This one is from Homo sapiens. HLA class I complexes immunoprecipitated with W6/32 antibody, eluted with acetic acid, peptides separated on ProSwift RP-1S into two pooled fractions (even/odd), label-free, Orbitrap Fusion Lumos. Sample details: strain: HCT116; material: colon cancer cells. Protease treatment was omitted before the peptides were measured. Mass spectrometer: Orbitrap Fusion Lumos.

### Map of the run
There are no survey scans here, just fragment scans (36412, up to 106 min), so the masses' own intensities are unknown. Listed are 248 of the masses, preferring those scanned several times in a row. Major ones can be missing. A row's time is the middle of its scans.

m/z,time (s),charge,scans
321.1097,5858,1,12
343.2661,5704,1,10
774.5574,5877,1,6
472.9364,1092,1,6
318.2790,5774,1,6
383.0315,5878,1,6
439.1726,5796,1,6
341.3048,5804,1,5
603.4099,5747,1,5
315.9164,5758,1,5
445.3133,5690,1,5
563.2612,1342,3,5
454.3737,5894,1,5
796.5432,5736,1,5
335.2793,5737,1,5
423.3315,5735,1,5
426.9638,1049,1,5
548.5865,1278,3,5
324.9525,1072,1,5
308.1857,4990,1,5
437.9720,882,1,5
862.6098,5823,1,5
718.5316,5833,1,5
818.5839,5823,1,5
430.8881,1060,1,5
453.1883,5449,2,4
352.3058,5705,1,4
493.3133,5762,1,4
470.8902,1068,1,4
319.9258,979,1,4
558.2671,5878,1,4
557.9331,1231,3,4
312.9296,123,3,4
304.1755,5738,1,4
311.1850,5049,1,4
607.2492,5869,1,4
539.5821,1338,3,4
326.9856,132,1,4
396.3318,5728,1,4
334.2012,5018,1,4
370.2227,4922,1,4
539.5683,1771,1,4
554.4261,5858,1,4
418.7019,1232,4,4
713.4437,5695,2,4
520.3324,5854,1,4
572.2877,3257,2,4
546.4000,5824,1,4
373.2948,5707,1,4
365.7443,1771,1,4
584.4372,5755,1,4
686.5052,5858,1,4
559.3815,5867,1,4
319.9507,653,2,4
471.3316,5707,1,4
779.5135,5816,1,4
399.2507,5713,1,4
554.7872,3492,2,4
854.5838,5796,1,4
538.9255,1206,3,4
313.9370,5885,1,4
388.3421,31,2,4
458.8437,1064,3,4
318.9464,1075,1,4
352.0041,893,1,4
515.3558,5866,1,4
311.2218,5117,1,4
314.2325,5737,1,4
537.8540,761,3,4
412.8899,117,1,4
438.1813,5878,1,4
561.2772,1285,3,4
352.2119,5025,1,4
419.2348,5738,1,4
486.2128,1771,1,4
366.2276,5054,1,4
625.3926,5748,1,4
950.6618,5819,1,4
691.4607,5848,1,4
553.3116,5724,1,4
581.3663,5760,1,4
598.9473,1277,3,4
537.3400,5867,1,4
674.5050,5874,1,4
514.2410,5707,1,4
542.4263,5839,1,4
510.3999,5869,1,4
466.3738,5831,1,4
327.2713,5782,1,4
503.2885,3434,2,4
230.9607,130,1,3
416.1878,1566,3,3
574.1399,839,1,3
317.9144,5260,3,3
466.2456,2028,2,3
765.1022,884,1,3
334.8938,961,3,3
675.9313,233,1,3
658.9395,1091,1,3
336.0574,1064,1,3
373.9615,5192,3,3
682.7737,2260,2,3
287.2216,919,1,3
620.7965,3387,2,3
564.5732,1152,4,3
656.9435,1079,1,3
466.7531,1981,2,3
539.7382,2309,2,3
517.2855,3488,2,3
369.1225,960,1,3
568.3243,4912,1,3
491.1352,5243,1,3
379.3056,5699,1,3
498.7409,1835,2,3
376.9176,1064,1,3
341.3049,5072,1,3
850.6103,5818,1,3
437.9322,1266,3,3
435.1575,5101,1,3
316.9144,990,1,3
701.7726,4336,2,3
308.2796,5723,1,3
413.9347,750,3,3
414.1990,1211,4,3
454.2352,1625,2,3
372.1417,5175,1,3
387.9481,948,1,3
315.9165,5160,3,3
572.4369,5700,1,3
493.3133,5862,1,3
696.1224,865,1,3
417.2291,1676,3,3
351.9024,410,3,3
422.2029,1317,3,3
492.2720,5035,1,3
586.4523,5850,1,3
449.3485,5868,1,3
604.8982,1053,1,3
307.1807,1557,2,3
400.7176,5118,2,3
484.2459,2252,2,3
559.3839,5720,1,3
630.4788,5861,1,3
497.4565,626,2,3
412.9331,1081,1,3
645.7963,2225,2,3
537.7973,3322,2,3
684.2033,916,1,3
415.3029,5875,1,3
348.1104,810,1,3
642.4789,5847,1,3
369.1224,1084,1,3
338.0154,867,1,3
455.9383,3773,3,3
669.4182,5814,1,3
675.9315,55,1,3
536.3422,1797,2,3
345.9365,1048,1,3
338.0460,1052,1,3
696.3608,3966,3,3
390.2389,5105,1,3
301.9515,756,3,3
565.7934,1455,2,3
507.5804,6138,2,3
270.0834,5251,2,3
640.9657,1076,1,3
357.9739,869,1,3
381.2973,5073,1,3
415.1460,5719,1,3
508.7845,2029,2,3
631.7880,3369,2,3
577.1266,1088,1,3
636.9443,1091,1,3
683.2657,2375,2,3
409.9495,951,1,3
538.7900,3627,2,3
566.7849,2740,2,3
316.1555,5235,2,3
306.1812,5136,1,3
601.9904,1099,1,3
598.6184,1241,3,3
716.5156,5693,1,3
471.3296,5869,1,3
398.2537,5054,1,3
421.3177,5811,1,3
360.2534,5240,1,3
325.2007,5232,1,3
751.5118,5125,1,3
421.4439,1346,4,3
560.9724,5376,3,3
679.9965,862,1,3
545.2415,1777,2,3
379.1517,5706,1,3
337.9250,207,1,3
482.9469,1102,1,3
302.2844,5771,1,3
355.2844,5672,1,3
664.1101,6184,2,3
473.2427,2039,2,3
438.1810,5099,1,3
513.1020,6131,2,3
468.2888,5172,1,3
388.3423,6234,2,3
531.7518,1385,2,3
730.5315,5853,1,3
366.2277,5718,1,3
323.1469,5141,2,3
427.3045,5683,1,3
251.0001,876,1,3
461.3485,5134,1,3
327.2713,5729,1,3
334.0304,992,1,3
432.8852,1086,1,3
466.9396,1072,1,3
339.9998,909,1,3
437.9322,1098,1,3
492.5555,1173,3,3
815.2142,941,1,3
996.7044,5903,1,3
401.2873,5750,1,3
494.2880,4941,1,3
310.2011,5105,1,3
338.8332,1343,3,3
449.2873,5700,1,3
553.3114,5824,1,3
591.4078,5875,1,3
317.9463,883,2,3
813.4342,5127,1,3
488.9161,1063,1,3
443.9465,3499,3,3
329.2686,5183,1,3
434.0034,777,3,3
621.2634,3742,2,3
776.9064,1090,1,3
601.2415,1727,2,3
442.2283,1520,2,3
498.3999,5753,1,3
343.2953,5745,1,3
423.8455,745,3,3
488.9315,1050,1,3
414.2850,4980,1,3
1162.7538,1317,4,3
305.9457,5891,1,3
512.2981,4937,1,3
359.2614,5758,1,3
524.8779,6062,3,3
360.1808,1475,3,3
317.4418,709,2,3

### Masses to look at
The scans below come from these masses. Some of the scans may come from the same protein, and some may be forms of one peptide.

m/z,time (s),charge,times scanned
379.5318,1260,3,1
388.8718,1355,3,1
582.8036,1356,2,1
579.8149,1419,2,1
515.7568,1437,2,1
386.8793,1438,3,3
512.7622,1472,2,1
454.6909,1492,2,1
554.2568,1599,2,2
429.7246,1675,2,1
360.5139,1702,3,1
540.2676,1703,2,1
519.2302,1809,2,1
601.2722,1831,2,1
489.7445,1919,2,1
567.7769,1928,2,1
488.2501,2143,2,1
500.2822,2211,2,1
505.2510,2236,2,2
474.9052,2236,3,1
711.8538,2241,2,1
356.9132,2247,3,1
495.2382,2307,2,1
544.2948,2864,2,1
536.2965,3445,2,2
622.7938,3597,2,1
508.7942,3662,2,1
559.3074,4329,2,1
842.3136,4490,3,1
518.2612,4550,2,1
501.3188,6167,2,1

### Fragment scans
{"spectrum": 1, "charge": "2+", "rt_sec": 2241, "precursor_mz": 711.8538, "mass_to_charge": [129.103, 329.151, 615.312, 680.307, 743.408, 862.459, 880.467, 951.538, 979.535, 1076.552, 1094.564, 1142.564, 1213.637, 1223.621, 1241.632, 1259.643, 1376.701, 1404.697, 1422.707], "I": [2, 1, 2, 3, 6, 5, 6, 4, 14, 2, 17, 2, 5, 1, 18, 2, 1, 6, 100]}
Best match: RTEEVKHVDFY - confident
From: Ectonucleoside triphosphate diphosphohydrolase 6 (ENTPD6, O75354)
Identified fragments:
y2+: 329.151
b5+: 615.312
y5+: 680.307
b6+: 743.408
b7-H2O+: 862.459
b7+: 880.467
a8+: 951.538
b8+: 979.535
b9-H2O+: 1076.552
b9+: 1094.564
a10+: 1213.637
b10-H2O+: 1223.621
b10+: 1241.632
precursor+: 1422.707

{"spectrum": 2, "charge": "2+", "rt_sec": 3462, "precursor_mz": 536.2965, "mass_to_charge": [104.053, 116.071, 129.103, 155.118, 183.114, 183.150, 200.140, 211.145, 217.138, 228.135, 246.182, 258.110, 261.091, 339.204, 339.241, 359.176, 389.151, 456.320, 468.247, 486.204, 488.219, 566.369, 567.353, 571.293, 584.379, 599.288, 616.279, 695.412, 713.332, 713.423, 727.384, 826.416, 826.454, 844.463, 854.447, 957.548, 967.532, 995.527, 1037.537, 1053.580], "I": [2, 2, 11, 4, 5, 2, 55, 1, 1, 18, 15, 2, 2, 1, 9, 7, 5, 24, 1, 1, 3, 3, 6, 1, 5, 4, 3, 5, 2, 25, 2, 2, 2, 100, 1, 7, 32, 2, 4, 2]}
Best match: NLMEQPIKV - confident
From: Junction plakoglobin (JUP, P14923)
Identified fragments:
imm(M): 104.053
PI-CO internal: 183.150
a2+: 200.140
PI internal: 211.145
b2+: 228.135
y2+: 246.182
EQ internal: 258.110
ME internal: 261.091
QPI internal: 339.204
PIK internal: 339.241
b3+: 359.176
MEQ internal: 389.151
y4+: 456.320
EQPI internal: 468.247
MEQP internal: 486.204
b4+: 488.219
y5-NH3+: 567.353
y5+: 584.379
b5+: 616.279
y6-H2O+: 695.412
b6+: 713.332
y6+: 713.423
b7+: 826.416
y7-H2O+: 826.454
y7+: 844.463
y8+: 957.548

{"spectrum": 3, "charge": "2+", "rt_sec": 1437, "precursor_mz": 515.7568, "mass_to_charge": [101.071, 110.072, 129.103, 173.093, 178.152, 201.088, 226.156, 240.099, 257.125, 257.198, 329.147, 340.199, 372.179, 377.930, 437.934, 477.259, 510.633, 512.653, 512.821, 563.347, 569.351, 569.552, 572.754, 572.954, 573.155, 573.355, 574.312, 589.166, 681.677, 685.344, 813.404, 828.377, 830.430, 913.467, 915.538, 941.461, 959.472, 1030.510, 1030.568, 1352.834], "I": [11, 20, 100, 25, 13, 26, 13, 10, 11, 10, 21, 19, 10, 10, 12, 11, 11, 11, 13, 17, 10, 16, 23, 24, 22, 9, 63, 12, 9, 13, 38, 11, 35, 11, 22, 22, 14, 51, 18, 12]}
Best match: AEQQPHHLA - confident
From: Endonuclease/exonuclease/phosphatase family domain-containing protein 1 (EEPD1, Q7L9B9)
Identified fragments:
imm(Q): 101.071
imm(H): 110.072
a2+: 173.093
b2+: 201.088
b3+: 329.147
y3+: 340.199
PHH internal: 372.179
y4+: 477.259
y5+: 574.312
y6-NH3+: 685.344
y7-NH3+: 813.404
b7+: 828.377
y7+: 830.430
a8+: 913.467
b8+: 941.461
y8+: 959.472
precursor+: 1030.510

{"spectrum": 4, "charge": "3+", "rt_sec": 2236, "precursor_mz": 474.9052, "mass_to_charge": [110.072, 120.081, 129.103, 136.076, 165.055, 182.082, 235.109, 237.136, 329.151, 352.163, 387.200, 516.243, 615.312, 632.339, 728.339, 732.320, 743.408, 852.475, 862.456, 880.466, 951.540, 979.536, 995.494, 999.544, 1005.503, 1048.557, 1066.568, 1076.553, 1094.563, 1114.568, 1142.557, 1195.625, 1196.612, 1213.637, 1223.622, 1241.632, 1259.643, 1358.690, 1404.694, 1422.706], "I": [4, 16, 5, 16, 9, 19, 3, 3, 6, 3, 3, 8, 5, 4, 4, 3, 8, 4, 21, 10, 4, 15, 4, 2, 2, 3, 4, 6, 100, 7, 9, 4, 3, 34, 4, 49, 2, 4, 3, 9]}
The same neutral mass as scan 1, at another charge and at about the same time. The peaks in common include that scan's b5+, b6+, b7+, b8+, b9+, b10+ and y2+.
Best match: RTEEVKHVDFY - confident
From: Ectonucleoside triphosphate diphosphohydrolase 6 (ENTPD6, O75354)
Identified fragments:
imm(H): 110.072
imm(F): 120.081
imm(Y): 136.076
y1+: 182.082
HV internal: 237.136
y2+: 329.151
HVD internal: 352.163
b3+: 387.200
b4+: 516.243
b5+: 615.312
b6+: 743.408
a7+: 852.475
b7-H2O+: 862.456
b7+: 880.466
a8+: 951.540
b8+: 979.536
a9+: 1066.568
b9-H2O+: 1076.553
b9+: 1094.563
a10+: 1213.637
b10-H2O+: 1223.622
b10+: 1241.632
precursor+: 1422.706

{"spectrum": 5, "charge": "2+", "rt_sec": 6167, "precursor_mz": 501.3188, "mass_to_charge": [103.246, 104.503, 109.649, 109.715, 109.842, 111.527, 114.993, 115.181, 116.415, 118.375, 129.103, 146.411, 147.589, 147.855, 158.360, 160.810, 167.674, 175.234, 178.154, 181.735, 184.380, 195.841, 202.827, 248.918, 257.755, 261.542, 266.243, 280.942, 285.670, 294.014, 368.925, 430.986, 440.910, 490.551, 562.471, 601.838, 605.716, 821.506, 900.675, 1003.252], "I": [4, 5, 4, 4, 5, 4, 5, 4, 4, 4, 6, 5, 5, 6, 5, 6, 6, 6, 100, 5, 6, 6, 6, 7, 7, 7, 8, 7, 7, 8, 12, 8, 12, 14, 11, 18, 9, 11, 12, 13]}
Best match: none found

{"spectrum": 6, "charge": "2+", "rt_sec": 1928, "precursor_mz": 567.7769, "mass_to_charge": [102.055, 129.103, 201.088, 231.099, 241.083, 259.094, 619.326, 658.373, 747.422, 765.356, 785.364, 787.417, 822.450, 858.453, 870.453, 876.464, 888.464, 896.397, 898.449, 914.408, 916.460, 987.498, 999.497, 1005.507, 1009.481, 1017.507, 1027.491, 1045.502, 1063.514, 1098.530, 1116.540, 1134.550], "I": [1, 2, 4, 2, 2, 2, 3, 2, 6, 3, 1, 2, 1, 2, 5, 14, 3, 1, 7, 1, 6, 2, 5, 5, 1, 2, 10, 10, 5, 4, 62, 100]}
Best match: EEEKRMLEA - confident
From: Mitotic spindle assembly checkpoint protein MAD1 (MAD1L1, Q9Y6D9)
Identified fragments:
a1+: 102.055
y2-H2O+: 201.088
a2+: 231.099
b2-H2O+: 241.083
b2+: 259.094
y5+: 619.326
y6+: 747.422
b6-H2O+: 785.364
y7-H2O+: 858.453
y7+: 876.464
a7+: 888.464
b7-H2O+: 898.449
b7+: 916.460
y8-H2O+: 987.498
y8+: 1005.507
a8+: 1017.507
b8-H2O+: 1027.491
b8+: 1045.502
precursor+: 1134.550

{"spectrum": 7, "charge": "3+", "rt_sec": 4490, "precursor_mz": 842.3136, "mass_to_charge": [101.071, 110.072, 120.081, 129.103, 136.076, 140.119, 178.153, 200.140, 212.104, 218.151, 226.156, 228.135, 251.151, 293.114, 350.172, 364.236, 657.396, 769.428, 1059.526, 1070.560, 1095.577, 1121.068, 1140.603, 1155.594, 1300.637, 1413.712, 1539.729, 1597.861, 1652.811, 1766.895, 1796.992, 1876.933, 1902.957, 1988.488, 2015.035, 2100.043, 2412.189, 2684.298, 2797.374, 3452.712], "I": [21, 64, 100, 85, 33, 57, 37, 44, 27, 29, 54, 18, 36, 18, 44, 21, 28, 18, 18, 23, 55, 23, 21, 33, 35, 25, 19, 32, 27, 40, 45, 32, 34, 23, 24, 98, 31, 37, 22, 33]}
Best match: none found

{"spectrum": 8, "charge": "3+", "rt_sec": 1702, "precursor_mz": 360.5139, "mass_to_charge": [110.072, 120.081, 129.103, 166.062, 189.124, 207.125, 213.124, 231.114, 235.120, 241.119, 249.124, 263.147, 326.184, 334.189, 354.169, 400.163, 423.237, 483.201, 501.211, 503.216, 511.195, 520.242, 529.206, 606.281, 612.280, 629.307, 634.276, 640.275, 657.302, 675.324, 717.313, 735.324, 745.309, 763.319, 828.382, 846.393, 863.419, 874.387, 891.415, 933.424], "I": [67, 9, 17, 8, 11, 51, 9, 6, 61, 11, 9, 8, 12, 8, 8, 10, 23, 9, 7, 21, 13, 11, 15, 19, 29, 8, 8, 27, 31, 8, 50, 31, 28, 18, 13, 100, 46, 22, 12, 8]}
Best match: KEFDHPHVA - confident
From: Tyrosine-protein kinase receptor TYRO3 (TYRO3, Q06418)
Identified fragments:
imm(H): 110.072
imm(F): 120.081
y2+: 189.124
b2-NH3+: 241.119
y3+: 326.184
PHV internal: 334.189
FDH internal: 400.163
y4+: 423.237
b4-NH3+: 503.216
b4+: 520.242
EFDH internal: 529.206
a5+: 629.307
b5-NH3+: 640.275
b5+: 657.302
y6+: 675.324
a7+: 863.419
b7-NH3+: 874.387
b7+: 891.415
y8-H2O+: 933.424

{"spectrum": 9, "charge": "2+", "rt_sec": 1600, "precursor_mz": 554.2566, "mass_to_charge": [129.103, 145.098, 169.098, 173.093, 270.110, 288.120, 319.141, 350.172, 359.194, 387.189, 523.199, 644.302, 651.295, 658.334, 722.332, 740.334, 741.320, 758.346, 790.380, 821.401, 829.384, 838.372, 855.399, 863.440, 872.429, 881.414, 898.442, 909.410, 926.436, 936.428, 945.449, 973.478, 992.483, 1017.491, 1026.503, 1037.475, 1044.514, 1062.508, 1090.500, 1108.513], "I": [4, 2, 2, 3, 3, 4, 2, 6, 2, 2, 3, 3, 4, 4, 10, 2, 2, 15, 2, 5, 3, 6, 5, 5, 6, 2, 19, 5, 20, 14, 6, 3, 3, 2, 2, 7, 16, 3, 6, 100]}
Best match: DEDRKNPAY - confident
From: Protein CASC3 (CASC3, O15234)
Identified fragments:
y3+: 350.172
b5+: 644.302
b6-H2O+: 740.334
b6-NH3+: 741.320
b6+: 758.346
b7-NH3+: 838.372
b7+: 855.399
y7+: 863.440
a8+: 898.442
b8-NH3+: 909.410
b8+: 926.436
y8+: 992.483

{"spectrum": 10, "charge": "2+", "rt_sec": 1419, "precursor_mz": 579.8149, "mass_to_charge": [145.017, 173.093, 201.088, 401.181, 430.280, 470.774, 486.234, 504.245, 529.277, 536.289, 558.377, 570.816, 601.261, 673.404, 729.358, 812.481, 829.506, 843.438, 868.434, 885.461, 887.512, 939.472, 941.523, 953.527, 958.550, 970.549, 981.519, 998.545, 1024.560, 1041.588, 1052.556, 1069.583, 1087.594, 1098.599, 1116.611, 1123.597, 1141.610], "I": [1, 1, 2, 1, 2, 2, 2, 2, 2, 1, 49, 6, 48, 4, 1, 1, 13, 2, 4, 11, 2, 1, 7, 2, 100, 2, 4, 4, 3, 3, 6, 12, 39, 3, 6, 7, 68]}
Best match: AEERDKRLAA - confident
From: Small ribosomal subunit protein eS4, X isoform (RPS4X, P62701) (or a close relative)
Identified fragments:
a2+: 173.093
b2+: 201.088
ERD internal: 401.181
y4+: 430.280
y8-H2O++: 470.774
b4+: 486.234
ERDK internal: 529.277
y5+: 558.377
precursor-H2O++: 570.816
b5+: 601.261
y6+: 673.404
b6+: 729.358
y7-NH3+: 812.481
y7+: 829.506
b7-NH3+: 868.434
b7+: 885.461
y8-NH3+: 941.523
y8+: 958.550
a8+: 970.549
b8-NH3+: 981.519
b8+: 998.545
a9+: 1041.588
b9-NH3+: 1052.556
b9+: 1069.583
y9+: 1087.594

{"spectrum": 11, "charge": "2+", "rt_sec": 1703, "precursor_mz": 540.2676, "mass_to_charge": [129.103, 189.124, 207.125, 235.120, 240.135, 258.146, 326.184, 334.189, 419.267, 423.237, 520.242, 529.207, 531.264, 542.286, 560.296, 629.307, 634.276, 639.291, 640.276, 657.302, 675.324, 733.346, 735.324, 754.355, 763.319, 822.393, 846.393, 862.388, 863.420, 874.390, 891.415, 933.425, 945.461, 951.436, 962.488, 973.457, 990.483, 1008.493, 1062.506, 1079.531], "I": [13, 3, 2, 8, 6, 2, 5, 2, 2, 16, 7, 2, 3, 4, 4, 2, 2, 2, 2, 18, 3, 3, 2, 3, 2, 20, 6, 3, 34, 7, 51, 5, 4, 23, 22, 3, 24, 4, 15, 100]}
Same neutral mass as scan 8, at another charge and at about the same time. The peaks in common include scan 8's b4+, b5+, b7+, y2+, y3+, y4+ and y6+.
Best match: KEFDHPHVA - confident
From: Tyrosine-protein kinase receptor TYRO3 (TYRO3, Q06418)
Identified fragments:
y2+: 189.124
HP-CO internal: 207.125
HP internal: 235.120
b2-H2O+: 240.135
b2+: 258.146
y3+: 326.184
PHV internal: 334.189
y4+: 423.237
b4+: 520.242
EFDH internal: 529.207
precursor-H2O++: 531.264
y5+: 560.296
a5+: 629.307
b5-H2O+: 639.291
b5-NH3+: 640.276
b5+: 657.302
y6+: 675.324
b6+: 754.355
y7+: 822.393
a7+: 863.420
b7-NH3+: 874.390
b7+: 891.415
y8-H2O+: 933.425
y8+: 951.436
a8+: 962.488
b8-NH3+: 973.457
b8+: 990.483
precursor+: 1079.531

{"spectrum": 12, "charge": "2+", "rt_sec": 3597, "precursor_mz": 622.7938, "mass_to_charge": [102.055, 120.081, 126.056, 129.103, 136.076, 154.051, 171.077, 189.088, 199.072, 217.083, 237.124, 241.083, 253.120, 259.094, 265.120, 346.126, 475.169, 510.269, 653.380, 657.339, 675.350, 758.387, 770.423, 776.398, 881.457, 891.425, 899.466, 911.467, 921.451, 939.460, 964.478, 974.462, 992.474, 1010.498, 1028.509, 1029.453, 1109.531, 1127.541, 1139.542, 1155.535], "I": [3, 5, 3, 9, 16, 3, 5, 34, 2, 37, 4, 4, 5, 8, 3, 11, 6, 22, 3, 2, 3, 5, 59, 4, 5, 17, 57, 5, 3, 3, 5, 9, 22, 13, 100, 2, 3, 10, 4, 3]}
Best match: SEEEFLRTYA - confident
From: Beta-catenin-interacting protein 1 (CTNNBIP1, Q9NSA3)
Identified fragments:
imm(E): 102.055
imm(F): 120.081
imm(Y): 136.076
a2+: 189.088
b2-H2O+: 199.072
b2+: 217.083
TY-CO internal: 237.124
EE-H2O internal: 241.083
y2+: 253.120
EE internal: 259.094
TY internal: 265.120
b3+: 346.126
b4+: 475.169
y4+: 510.269
y6+: 770.423
y7-H2O+: 881.457
b7+: 891.425
y7+: 899.466
a8+: 964.478
b8-H2O+: 974.462
b8+: 992.474
y8-H2O+: 1010.498
y8+: 1028.509
a9+: 1127.541
y9-H2O+: 1139.542
b9+: 1155.535

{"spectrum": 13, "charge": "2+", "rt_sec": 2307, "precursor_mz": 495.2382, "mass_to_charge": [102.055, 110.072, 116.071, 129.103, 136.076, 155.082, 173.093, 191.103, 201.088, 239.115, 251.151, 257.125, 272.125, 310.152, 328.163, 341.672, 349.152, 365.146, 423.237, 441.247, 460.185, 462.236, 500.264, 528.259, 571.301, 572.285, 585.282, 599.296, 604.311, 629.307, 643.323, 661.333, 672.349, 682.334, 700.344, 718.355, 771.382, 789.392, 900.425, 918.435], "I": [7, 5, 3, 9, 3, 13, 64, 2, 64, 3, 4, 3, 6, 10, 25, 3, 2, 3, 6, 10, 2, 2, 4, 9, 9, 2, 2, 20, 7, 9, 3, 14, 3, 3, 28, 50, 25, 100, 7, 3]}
Best match: AEAGGYLHTA - confident
From: Solute carrier family 25 member 35 (SLC25A35, Q3KQZ1)
Identified fragments:
imm(E): 102.055
imm(H): 110.072
imm(Y): 136.076
a2+: 173.093
y2+: 191.103
b2+: 201.088
HT internal: 239.115
LH internal: 251.151
b3+: 272.125
y3-H2O+: 310.152
y3+: 328.163
AGGY internal: 349.152
y4-H2O+: 423.237
y4+: 441.247
y5+: 604.311
y6-H2O+: 643.323
y6+: 661.333
y7-H2O+: 700.344
y7+: 718.355
y8-H2O+: 771.382
y8+: 789.392
b9+: 900.425
y9+: 918.435

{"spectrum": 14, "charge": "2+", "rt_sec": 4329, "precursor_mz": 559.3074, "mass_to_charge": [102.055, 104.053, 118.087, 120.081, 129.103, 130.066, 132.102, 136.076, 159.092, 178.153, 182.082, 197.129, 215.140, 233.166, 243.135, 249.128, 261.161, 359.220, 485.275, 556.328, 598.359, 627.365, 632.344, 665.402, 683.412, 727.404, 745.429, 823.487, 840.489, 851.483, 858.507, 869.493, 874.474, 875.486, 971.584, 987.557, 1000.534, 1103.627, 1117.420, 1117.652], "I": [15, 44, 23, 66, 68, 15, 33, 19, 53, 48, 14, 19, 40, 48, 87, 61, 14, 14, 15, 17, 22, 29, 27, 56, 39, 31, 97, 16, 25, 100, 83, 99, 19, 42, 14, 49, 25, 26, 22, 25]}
Best match: ELAKQLWMV - confident
From: Exocyst complex component 3 (EXOC3, O60645)
Identified fragments:
a1+: 102.055
imm(M): 104.053
y1+: 118.087
imm(W): 159.092
a2+: 215.140
b2+: 243.135
y2+: 249.128
KQLW internal: 556.328
b6-H2O+: 665.402
b6+: 683.412
b7-H2O+: 851.483
b7+: 869.493
y7+: 875.486
b8+: 1000.534
Further peaks fit a co-eluting peptide: FLNKEILEL (2+, m/z 559.83): y1+ 132.102, b2+ 261.161, b5+ 632.344, b6+ 745.429, b7+ 858.507, y8+ 971.584, b8+ 987.557

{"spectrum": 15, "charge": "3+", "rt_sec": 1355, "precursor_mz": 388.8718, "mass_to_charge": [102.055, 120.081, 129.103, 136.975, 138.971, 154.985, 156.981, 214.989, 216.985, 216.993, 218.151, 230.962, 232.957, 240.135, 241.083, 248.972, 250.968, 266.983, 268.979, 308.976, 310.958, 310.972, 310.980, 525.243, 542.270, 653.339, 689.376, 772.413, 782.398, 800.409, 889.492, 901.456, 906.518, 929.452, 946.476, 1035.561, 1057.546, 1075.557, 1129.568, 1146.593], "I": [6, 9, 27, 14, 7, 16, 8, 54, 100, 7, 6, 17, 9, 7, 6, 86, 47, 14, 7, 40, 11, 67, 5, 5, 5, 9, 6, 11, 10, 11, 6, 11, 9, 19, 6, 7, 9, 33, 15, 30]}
Best match: EEQRKFEKA - confident
From: Telomerase protein component 1 (TEP1, Q99973)
Identified fragments:
a1+: 102.055
imm(F): 120.081
y2+: 218.151
b2-H2O+: 241.083
b4-H2O+: 525.243
b5-H2O+: 653.339
b6-H2O+: 800.409
y7-NH3+: 889.492
y7+: 906.518
b7-H2O+: 929.452
y8+: 1035.561
b8-H2O+: 1057.546
b8+: 1075.557

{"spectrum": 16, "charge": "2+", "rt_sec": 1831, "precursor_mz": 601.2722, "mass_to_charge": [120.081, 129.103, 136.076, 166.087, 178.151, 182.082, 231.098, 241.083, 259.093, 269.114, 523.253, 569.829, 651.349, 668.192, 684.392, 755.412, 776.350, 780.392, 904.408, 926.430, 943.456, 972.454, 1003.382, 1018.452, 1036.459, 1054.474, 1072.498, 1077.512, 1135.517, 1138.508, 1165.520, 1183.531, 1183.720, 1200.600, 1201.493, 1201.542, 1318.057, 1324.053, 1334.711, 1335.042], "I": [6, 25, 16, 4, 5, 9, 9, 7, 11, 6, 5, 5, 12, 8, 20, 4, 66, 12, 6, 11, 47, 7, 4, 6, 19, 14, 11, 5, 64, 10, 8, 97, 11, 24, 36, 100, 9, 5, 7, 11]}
Best match: EEYEKKDNF - confident
From: Sodium/calcium exchanger 2 (SLC8A2, Q9UPR5)
Identified fragments:
imm(F): 120.081
imm(Y): 136.076
y1+: 166.087
a2+: 231.098
b2-H2O+: 241.083
b2+: 259.093
y4+: 523.253
y5+: 651.349
y6+: 780.392
b7-H2O+: 904.408
y7-NH3+: 926.430
y7+: 943.456
b8-H2O+: 1018.452
b8+: 1036.459
y8+: 1072.498
precursor+: 1201.542

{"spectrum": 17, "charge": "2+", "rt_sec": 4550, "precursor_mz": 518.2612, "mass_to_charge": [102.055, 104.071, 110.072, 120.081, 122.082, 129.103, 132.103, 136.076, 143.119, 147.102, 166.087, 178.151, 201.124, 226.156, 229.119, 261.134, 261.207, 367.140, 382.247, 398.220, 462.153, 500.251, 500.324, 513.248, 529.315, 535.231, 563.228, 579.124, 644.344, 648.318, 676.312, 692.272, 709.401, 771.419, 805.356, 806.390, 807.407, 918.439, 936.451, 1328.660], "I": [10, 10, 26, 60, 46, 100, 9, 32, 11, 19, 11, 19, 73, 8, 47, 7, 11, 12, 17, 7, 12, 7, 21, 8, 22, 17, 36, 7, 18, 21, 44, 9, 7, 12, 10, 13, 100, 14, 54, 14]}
Best match: VEYDFHLL - confident
From: Adenylosuccinate synthetase isozyme 2 (ADSS2, P30520)
Identified fragments:
imm(E): 102.055
imm(H): 110.072
imm(F): 120.081
y1+: 132.103
imm(Y): 136.076
a2+: 201.124
b2+: 229.119
y3+: 382.247
FHL internal: 398.220
DFHL internal: 513.248
y4+: 529.315
YDFH internal: 563.228
y5+: 644.344
y6+: 807.407
y7-H2O+: 918.439
y7+: 936.451

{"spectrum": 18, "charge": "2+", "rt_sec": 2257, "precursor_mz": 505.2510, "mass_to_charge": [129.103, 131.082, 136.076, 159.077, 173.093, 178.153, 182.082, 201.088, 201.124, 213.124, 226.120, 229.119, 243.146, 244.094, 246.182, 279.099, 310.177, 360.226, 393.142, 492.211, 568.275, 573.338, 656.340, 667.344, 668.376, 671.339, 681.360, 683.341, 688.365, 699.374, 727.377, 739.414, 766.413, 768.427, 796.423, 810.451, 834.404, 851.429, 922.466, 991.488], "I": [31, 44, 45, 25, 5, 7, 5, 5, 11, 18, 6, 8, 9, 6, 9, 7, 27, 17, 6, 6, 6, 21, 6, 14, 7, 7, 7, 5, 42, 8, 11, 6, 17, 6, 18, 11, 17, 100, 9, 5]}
Best match: SAYDNVNKV - confident
From: Mitogen-activated protein kinase 1 (MAPK1, P28482)
Identified fragments:
a2+: 131.082
imm(Y): 136.076
b2+: 159.077
NK internal: 243.146
y2+: 246.182
YD internal: 279.099
y3+: 360.226
YDN internal: 393.142
YDNV internal: 492.211
y5+: 573.338
y6-NH3+: 671.339
y6+: 688.365
y7-NH3+: 834.404
y7+: 851.429
y8+: 922.466

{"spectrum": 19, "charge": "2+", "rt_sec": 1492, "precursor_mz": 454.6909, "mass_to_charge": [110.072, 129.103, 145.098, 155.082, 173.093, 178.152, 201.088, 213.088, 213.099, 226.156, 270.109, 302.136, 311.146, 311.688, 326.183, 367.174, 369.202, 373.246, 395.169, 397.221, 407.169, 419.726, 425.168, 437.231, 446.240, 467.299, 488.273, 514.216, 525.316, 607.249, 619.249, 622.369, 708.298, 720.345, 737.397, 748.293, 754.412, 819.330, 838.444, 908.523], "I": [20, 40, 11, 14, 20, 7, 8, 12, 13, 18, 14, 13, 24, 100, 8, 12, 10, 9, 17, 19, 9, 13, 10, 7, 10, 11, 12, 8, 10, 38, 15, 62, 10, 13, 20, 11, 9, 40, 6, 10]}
Best match: AEGHPDPDA - confident
From: RNA-binding protein 25 (RBM25, P49756)
Identified fragments:
imm(H): 110.072
a2+: 173.093
b2+: 201.088
y3+: 302.136
a4+: 367.174
b4+: 395.169
GHPD internal: 407.169
PDPD internal: 425.168
y5+: 514.216
b6+: 607.249
y7+: 708.298
b8+: 819.330
Further peaks fit a co-eluting peptide: ATDPKAIGH (2+, m/z 455.24): y2+ 213.099, y3+ 326.183, y4+ 397.221, y5+ 525.316, y6+ 622.369, y7+ 737.397, b8+ 754.412, y8+ 838.444

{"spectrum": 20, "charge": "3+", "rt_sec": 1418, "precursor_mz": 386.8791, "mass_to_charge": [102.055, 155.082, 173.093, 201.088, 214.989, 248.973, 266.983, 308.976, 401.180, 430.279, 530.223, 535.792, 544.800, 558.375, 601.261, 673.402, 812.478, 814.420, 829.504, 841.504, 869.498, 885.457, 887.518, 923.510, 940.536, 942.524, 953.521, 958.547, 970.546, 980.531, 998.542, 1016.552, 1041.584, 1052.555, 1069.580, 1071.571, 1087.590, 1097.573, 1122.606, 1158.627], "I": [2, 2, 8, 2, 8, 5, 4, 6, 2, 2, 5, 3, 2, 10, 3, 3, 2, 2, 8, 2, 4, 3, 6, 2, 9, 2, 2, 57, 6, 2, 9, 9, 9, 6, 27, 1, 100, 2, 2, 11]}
Same neutral mass as scan 10, at another charge and at about the same time. Shared peaks include scan 10's b8+, b9+, y4+, y5+, y6+, y7+, y8+ and y9+.
Best match: AEERDKRLAA - confident
From: Small ribosomal subunit protein eS4, X isoform (RPS4X, P62701) (or a close relative)
Identified fragments:
imm(E): 102.055
a2+: 173.093
b2+: 201.088
ERD internal: 401.180
y4+: 430.279
EERD internal: 530.223
y5+: 558.375
b5+: 601.261
y6+: 673.402
y7-NH3+: 812.478
y7+: 829.504
b7+: 885.457
y8-H2O+: 940.536
y8+: 958.547
a8+: 970.546
b8-H2O+: 980.531
b8+: 998.542
a9+: 1041.584
b9-NH3+: 1052.555
b9+: 1069.580
y9+: 1087.590
precursor+: 1158.627

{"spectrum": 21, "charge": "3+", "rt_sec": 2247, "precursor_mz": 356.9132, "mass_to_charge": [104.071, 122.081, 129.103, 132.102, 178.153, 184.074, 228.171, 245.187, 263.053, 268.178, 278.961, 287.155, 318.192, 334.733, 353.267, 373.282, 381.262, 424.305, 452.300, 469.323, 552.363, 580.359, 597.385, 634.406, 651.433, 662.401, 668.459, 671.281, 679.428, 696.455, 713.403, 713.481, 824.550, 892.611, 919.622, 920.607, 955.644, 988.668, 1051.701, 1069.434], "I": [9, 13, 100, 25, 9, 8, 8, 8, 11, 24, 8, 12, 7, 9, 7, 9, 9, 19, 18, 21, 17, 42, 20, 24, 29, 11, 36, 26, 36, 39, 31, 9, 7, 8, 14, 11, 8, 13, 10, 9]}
Best match: KRLAQVKLL - confident
From: ER membrane protein complex subunit 1 (EMC1, Q8N766)
Identified fragments:
y1+: 132.102
y2+: 245.187
b2-NH3+: 268.178
y3+: 373.282
b3-NH3+: 381.262
b4-NH3+: 452.300
b4+: 469.323
b5-NH3+: 580.359
b5+: 597.385
a6+: 668.459
b6-NH3+: 679.428
b6+: 696.455
b7+: 824.550
b8-H2O+: 919.622
b8-NH3+: 920.607

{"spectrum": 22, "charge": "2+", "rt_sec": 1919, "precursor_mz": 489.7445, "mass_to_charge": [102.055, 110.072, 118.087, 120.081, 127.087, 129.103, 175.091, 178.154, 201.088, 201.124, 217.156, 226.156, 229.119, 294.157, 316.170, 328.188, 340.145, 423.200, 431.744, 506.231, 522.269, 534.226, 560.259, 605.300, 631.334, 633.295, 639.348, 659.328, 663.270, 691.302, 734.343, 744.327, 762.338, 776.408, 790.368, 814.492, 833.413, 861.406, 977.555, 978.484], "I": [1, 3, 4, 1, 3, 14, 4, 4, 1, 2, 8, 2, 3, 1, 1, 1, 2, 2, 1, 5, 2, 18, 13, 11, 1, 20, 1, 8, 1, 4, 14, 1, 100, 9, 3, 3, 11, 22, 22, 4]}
Best match: AMHGHVEVV - confident
From: Ankyrin repeat domain-containing protein SOWAHC (SOWAHC, Q53LP3)
Identified fragments:
imm(E): 102.055
imm(H): 110.072
y1+: 118.087
a2+: 175.091
VE-CO internal: 201.124
y2+: 217.156
VE internal: 229.119
GHV internal: 294.157
y3-H2O+: 328.188
b3+: 340.145
GHVE internal: 423.200
a5+: 506.231
b5+: 534.226
a6+: 605.300
b6+: 633.295
y6+: 639.348
a7+: 734.343
b7-H2O+: 744.327
b7+: 762.338
y7+: 776.408
a8+: 833.413
b8+: 861.406
precursor+: 978.484

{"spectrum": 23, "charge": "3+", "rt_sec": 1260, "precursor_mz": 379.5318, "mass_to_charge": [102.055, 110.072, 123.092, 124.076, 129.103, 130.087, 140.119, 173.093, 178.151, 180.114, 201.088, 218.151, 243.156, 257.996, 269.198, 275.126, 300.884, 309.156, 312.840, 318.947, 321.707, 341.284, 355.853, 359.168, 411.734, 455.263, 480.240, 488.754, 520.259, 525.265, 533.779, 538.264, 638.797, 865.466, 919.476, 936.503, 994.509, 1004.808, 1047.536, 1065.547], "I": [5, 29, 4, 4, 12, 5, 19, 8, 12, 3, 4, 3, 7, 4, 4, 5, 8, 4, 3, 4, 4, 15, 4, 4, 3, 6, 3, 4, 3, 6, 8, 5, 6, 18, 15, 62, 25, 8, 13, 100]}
Best match: AENKRYREA - confident
From: Tetratricopeptide repeat protein 33 (TTC33, Q6PID6)
Identified fragments:
imm(E): 102.055
a2+: 173.093
b2+: 201.088
y7+++: 312.840
y8+++: 355.853
y6++: 411.734
y4+: 538.264
y7-NH3+: 919.476
y7+: 936.503
b8+: 1047.536
y8+: 1065.547

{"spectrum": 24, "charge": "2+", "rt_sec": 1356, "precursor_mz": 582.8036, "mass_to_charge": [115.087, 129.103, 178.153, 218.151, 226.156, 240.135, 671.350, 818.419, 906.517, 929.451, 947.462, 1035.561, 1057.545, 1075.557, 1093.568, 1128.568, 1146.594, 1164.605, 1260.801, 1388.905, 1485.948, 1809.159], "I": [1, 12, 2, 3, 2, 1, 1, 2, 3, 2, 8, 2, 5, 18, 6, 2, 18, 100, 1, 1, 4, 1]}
The same neutral mass as scan 15, at another charge and at about the same time. The peaks in common include that scan's b8+, y2+, y7+ and y8+.
Best match: EEQRKFEKA - confident
From: Telomerase protein component 1 (TEP1, Q99973)
Identified fragments:
y2+: 218.151
b5+: 671.350
b6+: 818.419
y7+: 906.517
b7-H2O+: 929.451
b7+: 947.462
y8+: 1035.561
b8-H2O+: 1057.545
b8+: 1075.557
precursor+: 1164.605

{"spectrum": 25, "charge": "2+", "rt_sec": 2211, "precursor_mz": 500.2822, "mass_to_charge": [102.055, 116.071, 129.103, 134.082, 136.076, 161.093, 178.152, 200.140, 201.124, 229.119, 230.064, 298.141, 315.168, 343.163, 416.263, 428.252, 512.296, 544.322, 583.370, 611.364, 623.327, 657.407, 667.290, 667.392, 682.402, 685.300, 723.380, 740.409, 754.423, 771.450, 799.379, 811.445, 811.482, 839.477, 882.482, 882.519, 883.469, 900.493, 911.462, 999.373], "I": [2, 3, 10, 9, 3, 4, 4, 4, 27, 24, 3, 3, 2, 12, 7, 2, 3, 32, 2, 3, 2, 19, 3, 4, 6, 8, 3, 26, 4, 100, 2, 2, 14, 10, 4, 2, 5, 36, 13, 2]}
Best match: VENIQRVAA - confident
From: Junction plakoglobin (JUP, P14923)
Identified fragments:
imm(E): 102.055
y2+: 161.093
a2+: 201.124
b2+: 229.119
a3+: 315.168
b3+: 343.163
y4+: 416.263
NIQR internal: 512.296
y5+: 544.322
y6+: 657.407
b6-NH3+: 723.380
b6+: 740.409
y7-NH3+: 754.423
y7+: 771.450
a7+: 811.482
b7+: 839.477
y8-H2O+: 882.482
y8-NH3+: 883.469
y8+: 900.493

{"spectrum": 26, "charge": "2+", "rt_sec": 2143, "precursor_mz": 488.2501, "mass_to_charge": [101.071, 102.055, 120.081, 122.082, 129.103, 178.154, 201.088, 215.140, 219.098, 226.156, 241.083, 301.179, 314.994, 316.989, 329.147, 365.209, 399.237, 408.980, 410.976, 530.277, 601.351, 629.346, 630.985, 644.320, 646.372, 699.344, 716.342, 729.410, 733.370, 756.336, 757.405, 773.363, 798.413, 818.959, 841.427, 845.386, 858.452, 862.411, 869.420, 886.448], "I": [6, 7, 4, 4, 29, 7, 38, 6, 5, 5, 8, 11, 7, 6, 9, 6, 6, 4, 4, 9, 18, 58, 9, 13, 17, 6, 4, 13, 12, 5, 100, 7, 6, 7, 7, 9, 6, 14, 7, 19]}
Best match: IERMVQEA - confident
From: Heat shock cognate 71 kDa protein (HSPA8, P11142) (or a close relative)
Identified fragments:
imm(Q): 101.071
imm(E): 102.055
y2-H2O+: 201.088
a2+: 215.140
y2+: 219.098
y3-H2O+: 329.147
b3+: 399.237
b4+: 530.277
a5+: 601.351
b5+: 629.346
y6-NH3+: 716.342
a6+: 729.410
y6+: 733.370
b6+: 757.405
y7-NH3+: 845.386
a7+: 858.452
y7+: 862.411
b7-NH3+: 869.420
b7+: 886.448

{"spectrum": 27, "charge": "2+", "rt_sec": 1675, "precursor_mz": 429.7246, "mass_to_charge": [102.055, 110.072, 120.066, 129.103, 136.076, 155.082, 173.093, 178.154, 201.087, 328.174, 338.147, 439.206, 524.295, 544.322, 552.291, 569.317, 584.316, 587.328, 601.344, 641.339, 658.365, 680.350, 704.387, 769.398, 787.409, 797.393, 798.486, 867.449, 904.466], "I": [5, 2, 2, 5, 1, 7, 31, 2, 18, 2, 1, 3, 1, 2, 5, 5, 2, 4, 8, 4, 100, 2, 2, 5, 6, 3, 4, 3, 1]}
Best match: AEGGGRLQA - confident
From: Protein KIBRA (WWC1, Q8IX03)
Identified fragments:
imm(E): 102.055
a2+: 173.093
b2+: 201.087
GGGR internal: 328.174
y5+: 544.322
y6-NH3+: 584.316
y6+: 601.344
b7+: 641.339
y7+: 658.365
b8+: 769.398
y8+: 787.409

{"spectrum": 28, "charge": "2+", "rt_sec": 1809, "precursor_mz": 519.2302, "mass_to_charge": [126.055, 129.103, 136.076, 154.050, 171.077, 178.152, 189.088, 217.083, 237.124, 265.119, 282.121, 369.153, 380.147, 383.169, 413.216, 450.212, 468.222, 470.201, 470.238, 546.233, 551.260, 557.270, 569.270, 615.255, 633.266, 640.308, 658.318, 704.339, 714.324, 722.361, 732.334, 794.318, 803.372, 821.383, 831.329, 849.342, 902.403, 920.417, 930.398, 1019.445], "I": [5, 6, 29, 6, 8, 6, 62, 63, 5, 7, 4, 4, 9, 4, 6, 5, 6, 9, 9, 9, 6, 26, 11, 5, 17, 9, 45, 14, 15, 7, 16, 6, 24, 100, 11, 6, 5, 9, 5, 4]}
Best match: SEYTSGHSVA - confident
From: Zinc finger protein 711 (ZNF711, Q9Y462)
Identified fragments:
imm(Y): 136.076
a2+: 189.088
b2+: 217.083
YT-CO internal: 237.124
YT internal: 265.119
SGH internal: 282.121
SGHS internal: 369.153
b3+: 380.147
TSGH internal: 383.169
y4+: 413.216
y5+: 470.238
y6+: 557.270
y7-H2O+: 640.308
y7+: 658.318
y8-H2O+: 803.372
y8+: 821.383
b8-H2O+: 831.329
b8+: 849.342
b9-H2O+: 930.398

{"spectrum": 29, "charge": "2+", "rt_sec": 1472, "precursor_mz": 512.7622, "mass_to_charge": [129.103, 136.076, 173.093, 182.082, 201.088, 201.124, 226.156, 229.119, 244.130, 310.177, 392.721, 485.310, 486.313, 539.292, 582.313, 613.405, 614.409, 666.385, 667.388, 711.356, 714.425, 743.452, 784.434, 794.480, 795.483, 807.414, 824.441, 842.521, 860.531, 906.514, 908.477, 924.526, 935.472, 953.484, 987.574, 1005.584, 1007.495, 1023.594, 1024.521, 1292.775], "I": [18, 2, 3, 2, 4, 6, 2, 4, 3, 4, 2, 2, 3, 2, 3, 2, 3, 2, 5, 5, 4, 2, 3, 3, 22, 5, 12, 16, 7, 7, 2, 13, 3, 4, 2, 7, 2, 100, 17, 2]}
Best match: AELEARHQA - probable
From: Pericentrin (PCNT, O95613)
Identified fragments:
a2+: 173.093
b2+: 201.088
y5+: 582.313
y6+: 711.356
b7+: 807.414
y7+: 824.441
b8+: 935.472
y8+: 953.484
precursor+: 1024.521

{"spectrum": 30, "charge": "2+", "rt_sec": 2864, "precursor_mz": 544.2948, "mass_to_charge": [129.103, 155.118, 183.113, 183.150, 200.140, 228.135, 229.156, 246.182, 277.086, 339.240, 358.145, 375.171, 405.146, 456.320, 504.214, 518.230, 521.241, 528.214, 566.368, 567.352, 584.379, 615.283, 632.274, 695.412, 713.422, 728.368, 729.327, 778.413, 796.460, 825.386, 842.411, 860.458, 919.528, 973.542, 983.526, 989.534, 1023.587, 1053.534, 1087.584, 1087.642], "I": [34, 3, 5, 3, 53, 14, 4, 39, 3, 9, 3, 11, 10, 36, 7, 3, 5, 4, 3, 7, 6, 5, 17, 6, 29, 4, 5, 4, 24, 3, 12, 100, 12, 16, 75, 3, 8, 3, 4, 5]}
Against scan 2, the neutral mass is about 16.00 Da heavier. Recurring here: that scan's b2+, y2+, y4+, y5+ and y6+. Shifted by that mass: that scan's b3+ to 375.171, b4+ to 504.214, b5+ to 632.274, b6+ to 729.327, b7+ to 842.411.
Best match: NLM[Oxidation]EQPIKV - confident
From: Junction plakoglobin (JUP, P14923)
Identified fragments:
a2+: 200.140
b2+: 228.135
y2-NH3+: 229.156
y2+: 246.182
M[Oxidation]E internal: 277.086
PIK internal: 339.240
b3-NH3+: 358.145
b3+: 375.171
M[Oxidation]EQ internal: 405.146
y4+: 456.320
b4+: 504.214
LM[Oxidation]EQ internal: 518.230
y5-NH3+: 567.352
y5+: 584.379
b5+: 632.274
y6-H2O+: 695.412
y6+: 713.422
b6+: 729.327
b7-CH4SO+: 778.413
y7-CH4SO+: 796.460
b7-NH3+: 825.386
b7+: 842.411
y7+: 860.458
y8+: 973.542
precursor+: 1087.584

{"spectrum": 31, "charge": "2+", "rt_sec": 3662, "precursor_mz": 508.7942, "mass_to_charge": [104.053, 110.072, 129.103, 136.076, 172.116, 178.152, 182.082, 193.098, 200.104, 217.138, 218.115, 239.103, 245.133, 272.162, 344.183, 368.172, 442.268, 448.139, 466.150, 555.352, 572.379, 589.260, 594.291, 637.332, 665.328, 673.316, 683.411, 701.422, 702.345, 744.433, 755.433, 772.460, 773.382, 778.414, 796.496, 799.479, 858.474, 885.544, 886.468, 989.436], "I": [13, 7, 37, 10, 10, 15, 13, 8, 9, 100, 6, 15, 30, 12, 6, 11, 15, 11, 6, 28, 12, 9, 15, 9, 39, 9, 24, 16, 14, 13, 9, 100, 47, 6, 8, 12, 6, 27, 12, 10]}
Best match: MLAEKLLQA - confident
From: Protocadherin Fat 1 (FAT1, Q14517)
Identified fragments:
imm(M): 104.053
y2-H2O+: 200.104
a2+: 217.138
y2+: 218.115
b2+: 245.133
LAEK internal: 442.268
y5-NH3+: 555.352
y5+: 572.379
y6-H2O+: 683.411
y6+: 701.422
y7-NH3+: 755.433
y7+: 772.460
b7+: 799.479
y8+: 885.544

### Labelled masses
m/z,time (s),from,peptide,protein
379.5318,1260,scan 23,AENKRYREA,TTC33
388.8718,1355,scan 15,EEQRKFEKA,TEP1
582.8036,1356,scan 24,EEQRKFEKA,TEP1
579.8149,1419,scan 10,AEERDKRLAA,RPS4X (or a close relative)
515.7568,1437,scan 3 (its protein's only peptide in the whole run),AEQQPHHLA,EEPD1 (rests on one peptide)
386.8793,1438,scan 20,AEERDKRLAA,RPS4X (or a close relative)
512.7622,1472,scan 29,AELEARHQA,PCNT
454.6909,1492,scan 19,AEGHPDPDA,RBM25
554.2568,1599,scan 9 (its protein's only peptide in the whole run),DEDRKNPAY,CASC3 (rests on one peptide)
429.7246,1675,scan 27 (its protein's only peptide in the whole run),AEGGGRLQA,WWC1 (rests on one peptide)
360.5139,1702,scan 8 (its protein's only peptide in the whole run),KEFDHPHVA,TYRO3 (rests on one peptide)
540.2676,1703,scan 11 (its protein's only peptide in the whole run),KEFDHPHVA,TYRO3 (rests on one peptide)
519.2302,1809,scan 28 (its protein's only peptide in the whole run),SEYTSGHSVA,ZNF711 (rests on one peptide)
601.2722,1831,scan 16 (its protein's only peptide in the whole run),EEYEKKDNF,SLC8A2 (rests on one peptide)
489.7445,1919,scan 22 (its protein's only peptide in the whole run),AMHGHVEVV,SOWAHC (rests on one peptide)
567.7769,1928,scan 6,EEEKRMLEA,MAD1L1
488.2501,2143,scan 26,IERMVQEA,HSPA8 (or a close relative)
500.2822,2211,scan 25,VENIQRVAA,JUP
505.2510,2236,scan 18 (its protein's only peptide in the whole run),SAYDNVNKV,MAPK1 (rests on one peptide)
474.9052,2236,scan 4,RTEEVKHVDFY,ENTPD6
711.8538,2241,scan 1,RTEEVKHVDFY,ENTPD6
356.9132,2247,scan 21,KRLAQVKLL,EMC1
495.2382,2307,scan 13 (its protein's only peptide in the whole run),AEAGGYLHTA,SLC25A35 (rests on one peptide)
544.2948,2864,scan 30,NLM[Oxidation]EQPIKV,JUP
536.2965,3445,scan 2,NLMEQPIKV,JUP
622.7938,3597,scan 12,SEEEFLRTYA,CTNNBIP1
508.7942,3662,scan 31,MLAEKLLQA,FAT1
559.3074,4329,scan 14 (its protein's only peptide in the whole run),ELAKQLWMV,EXOC3 (rests on one peptide)
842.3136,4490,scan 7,unknown,-
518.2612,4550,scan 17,VEYDFHLL,ADSS2
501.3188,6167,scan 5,unknown,-

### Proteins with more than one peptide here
- Scans 2, 25 and 30: 2 peptides of Junction plakoglobin (JUP, P14923). These scans cover residues 5-13 and 597-605 of its 745 residues.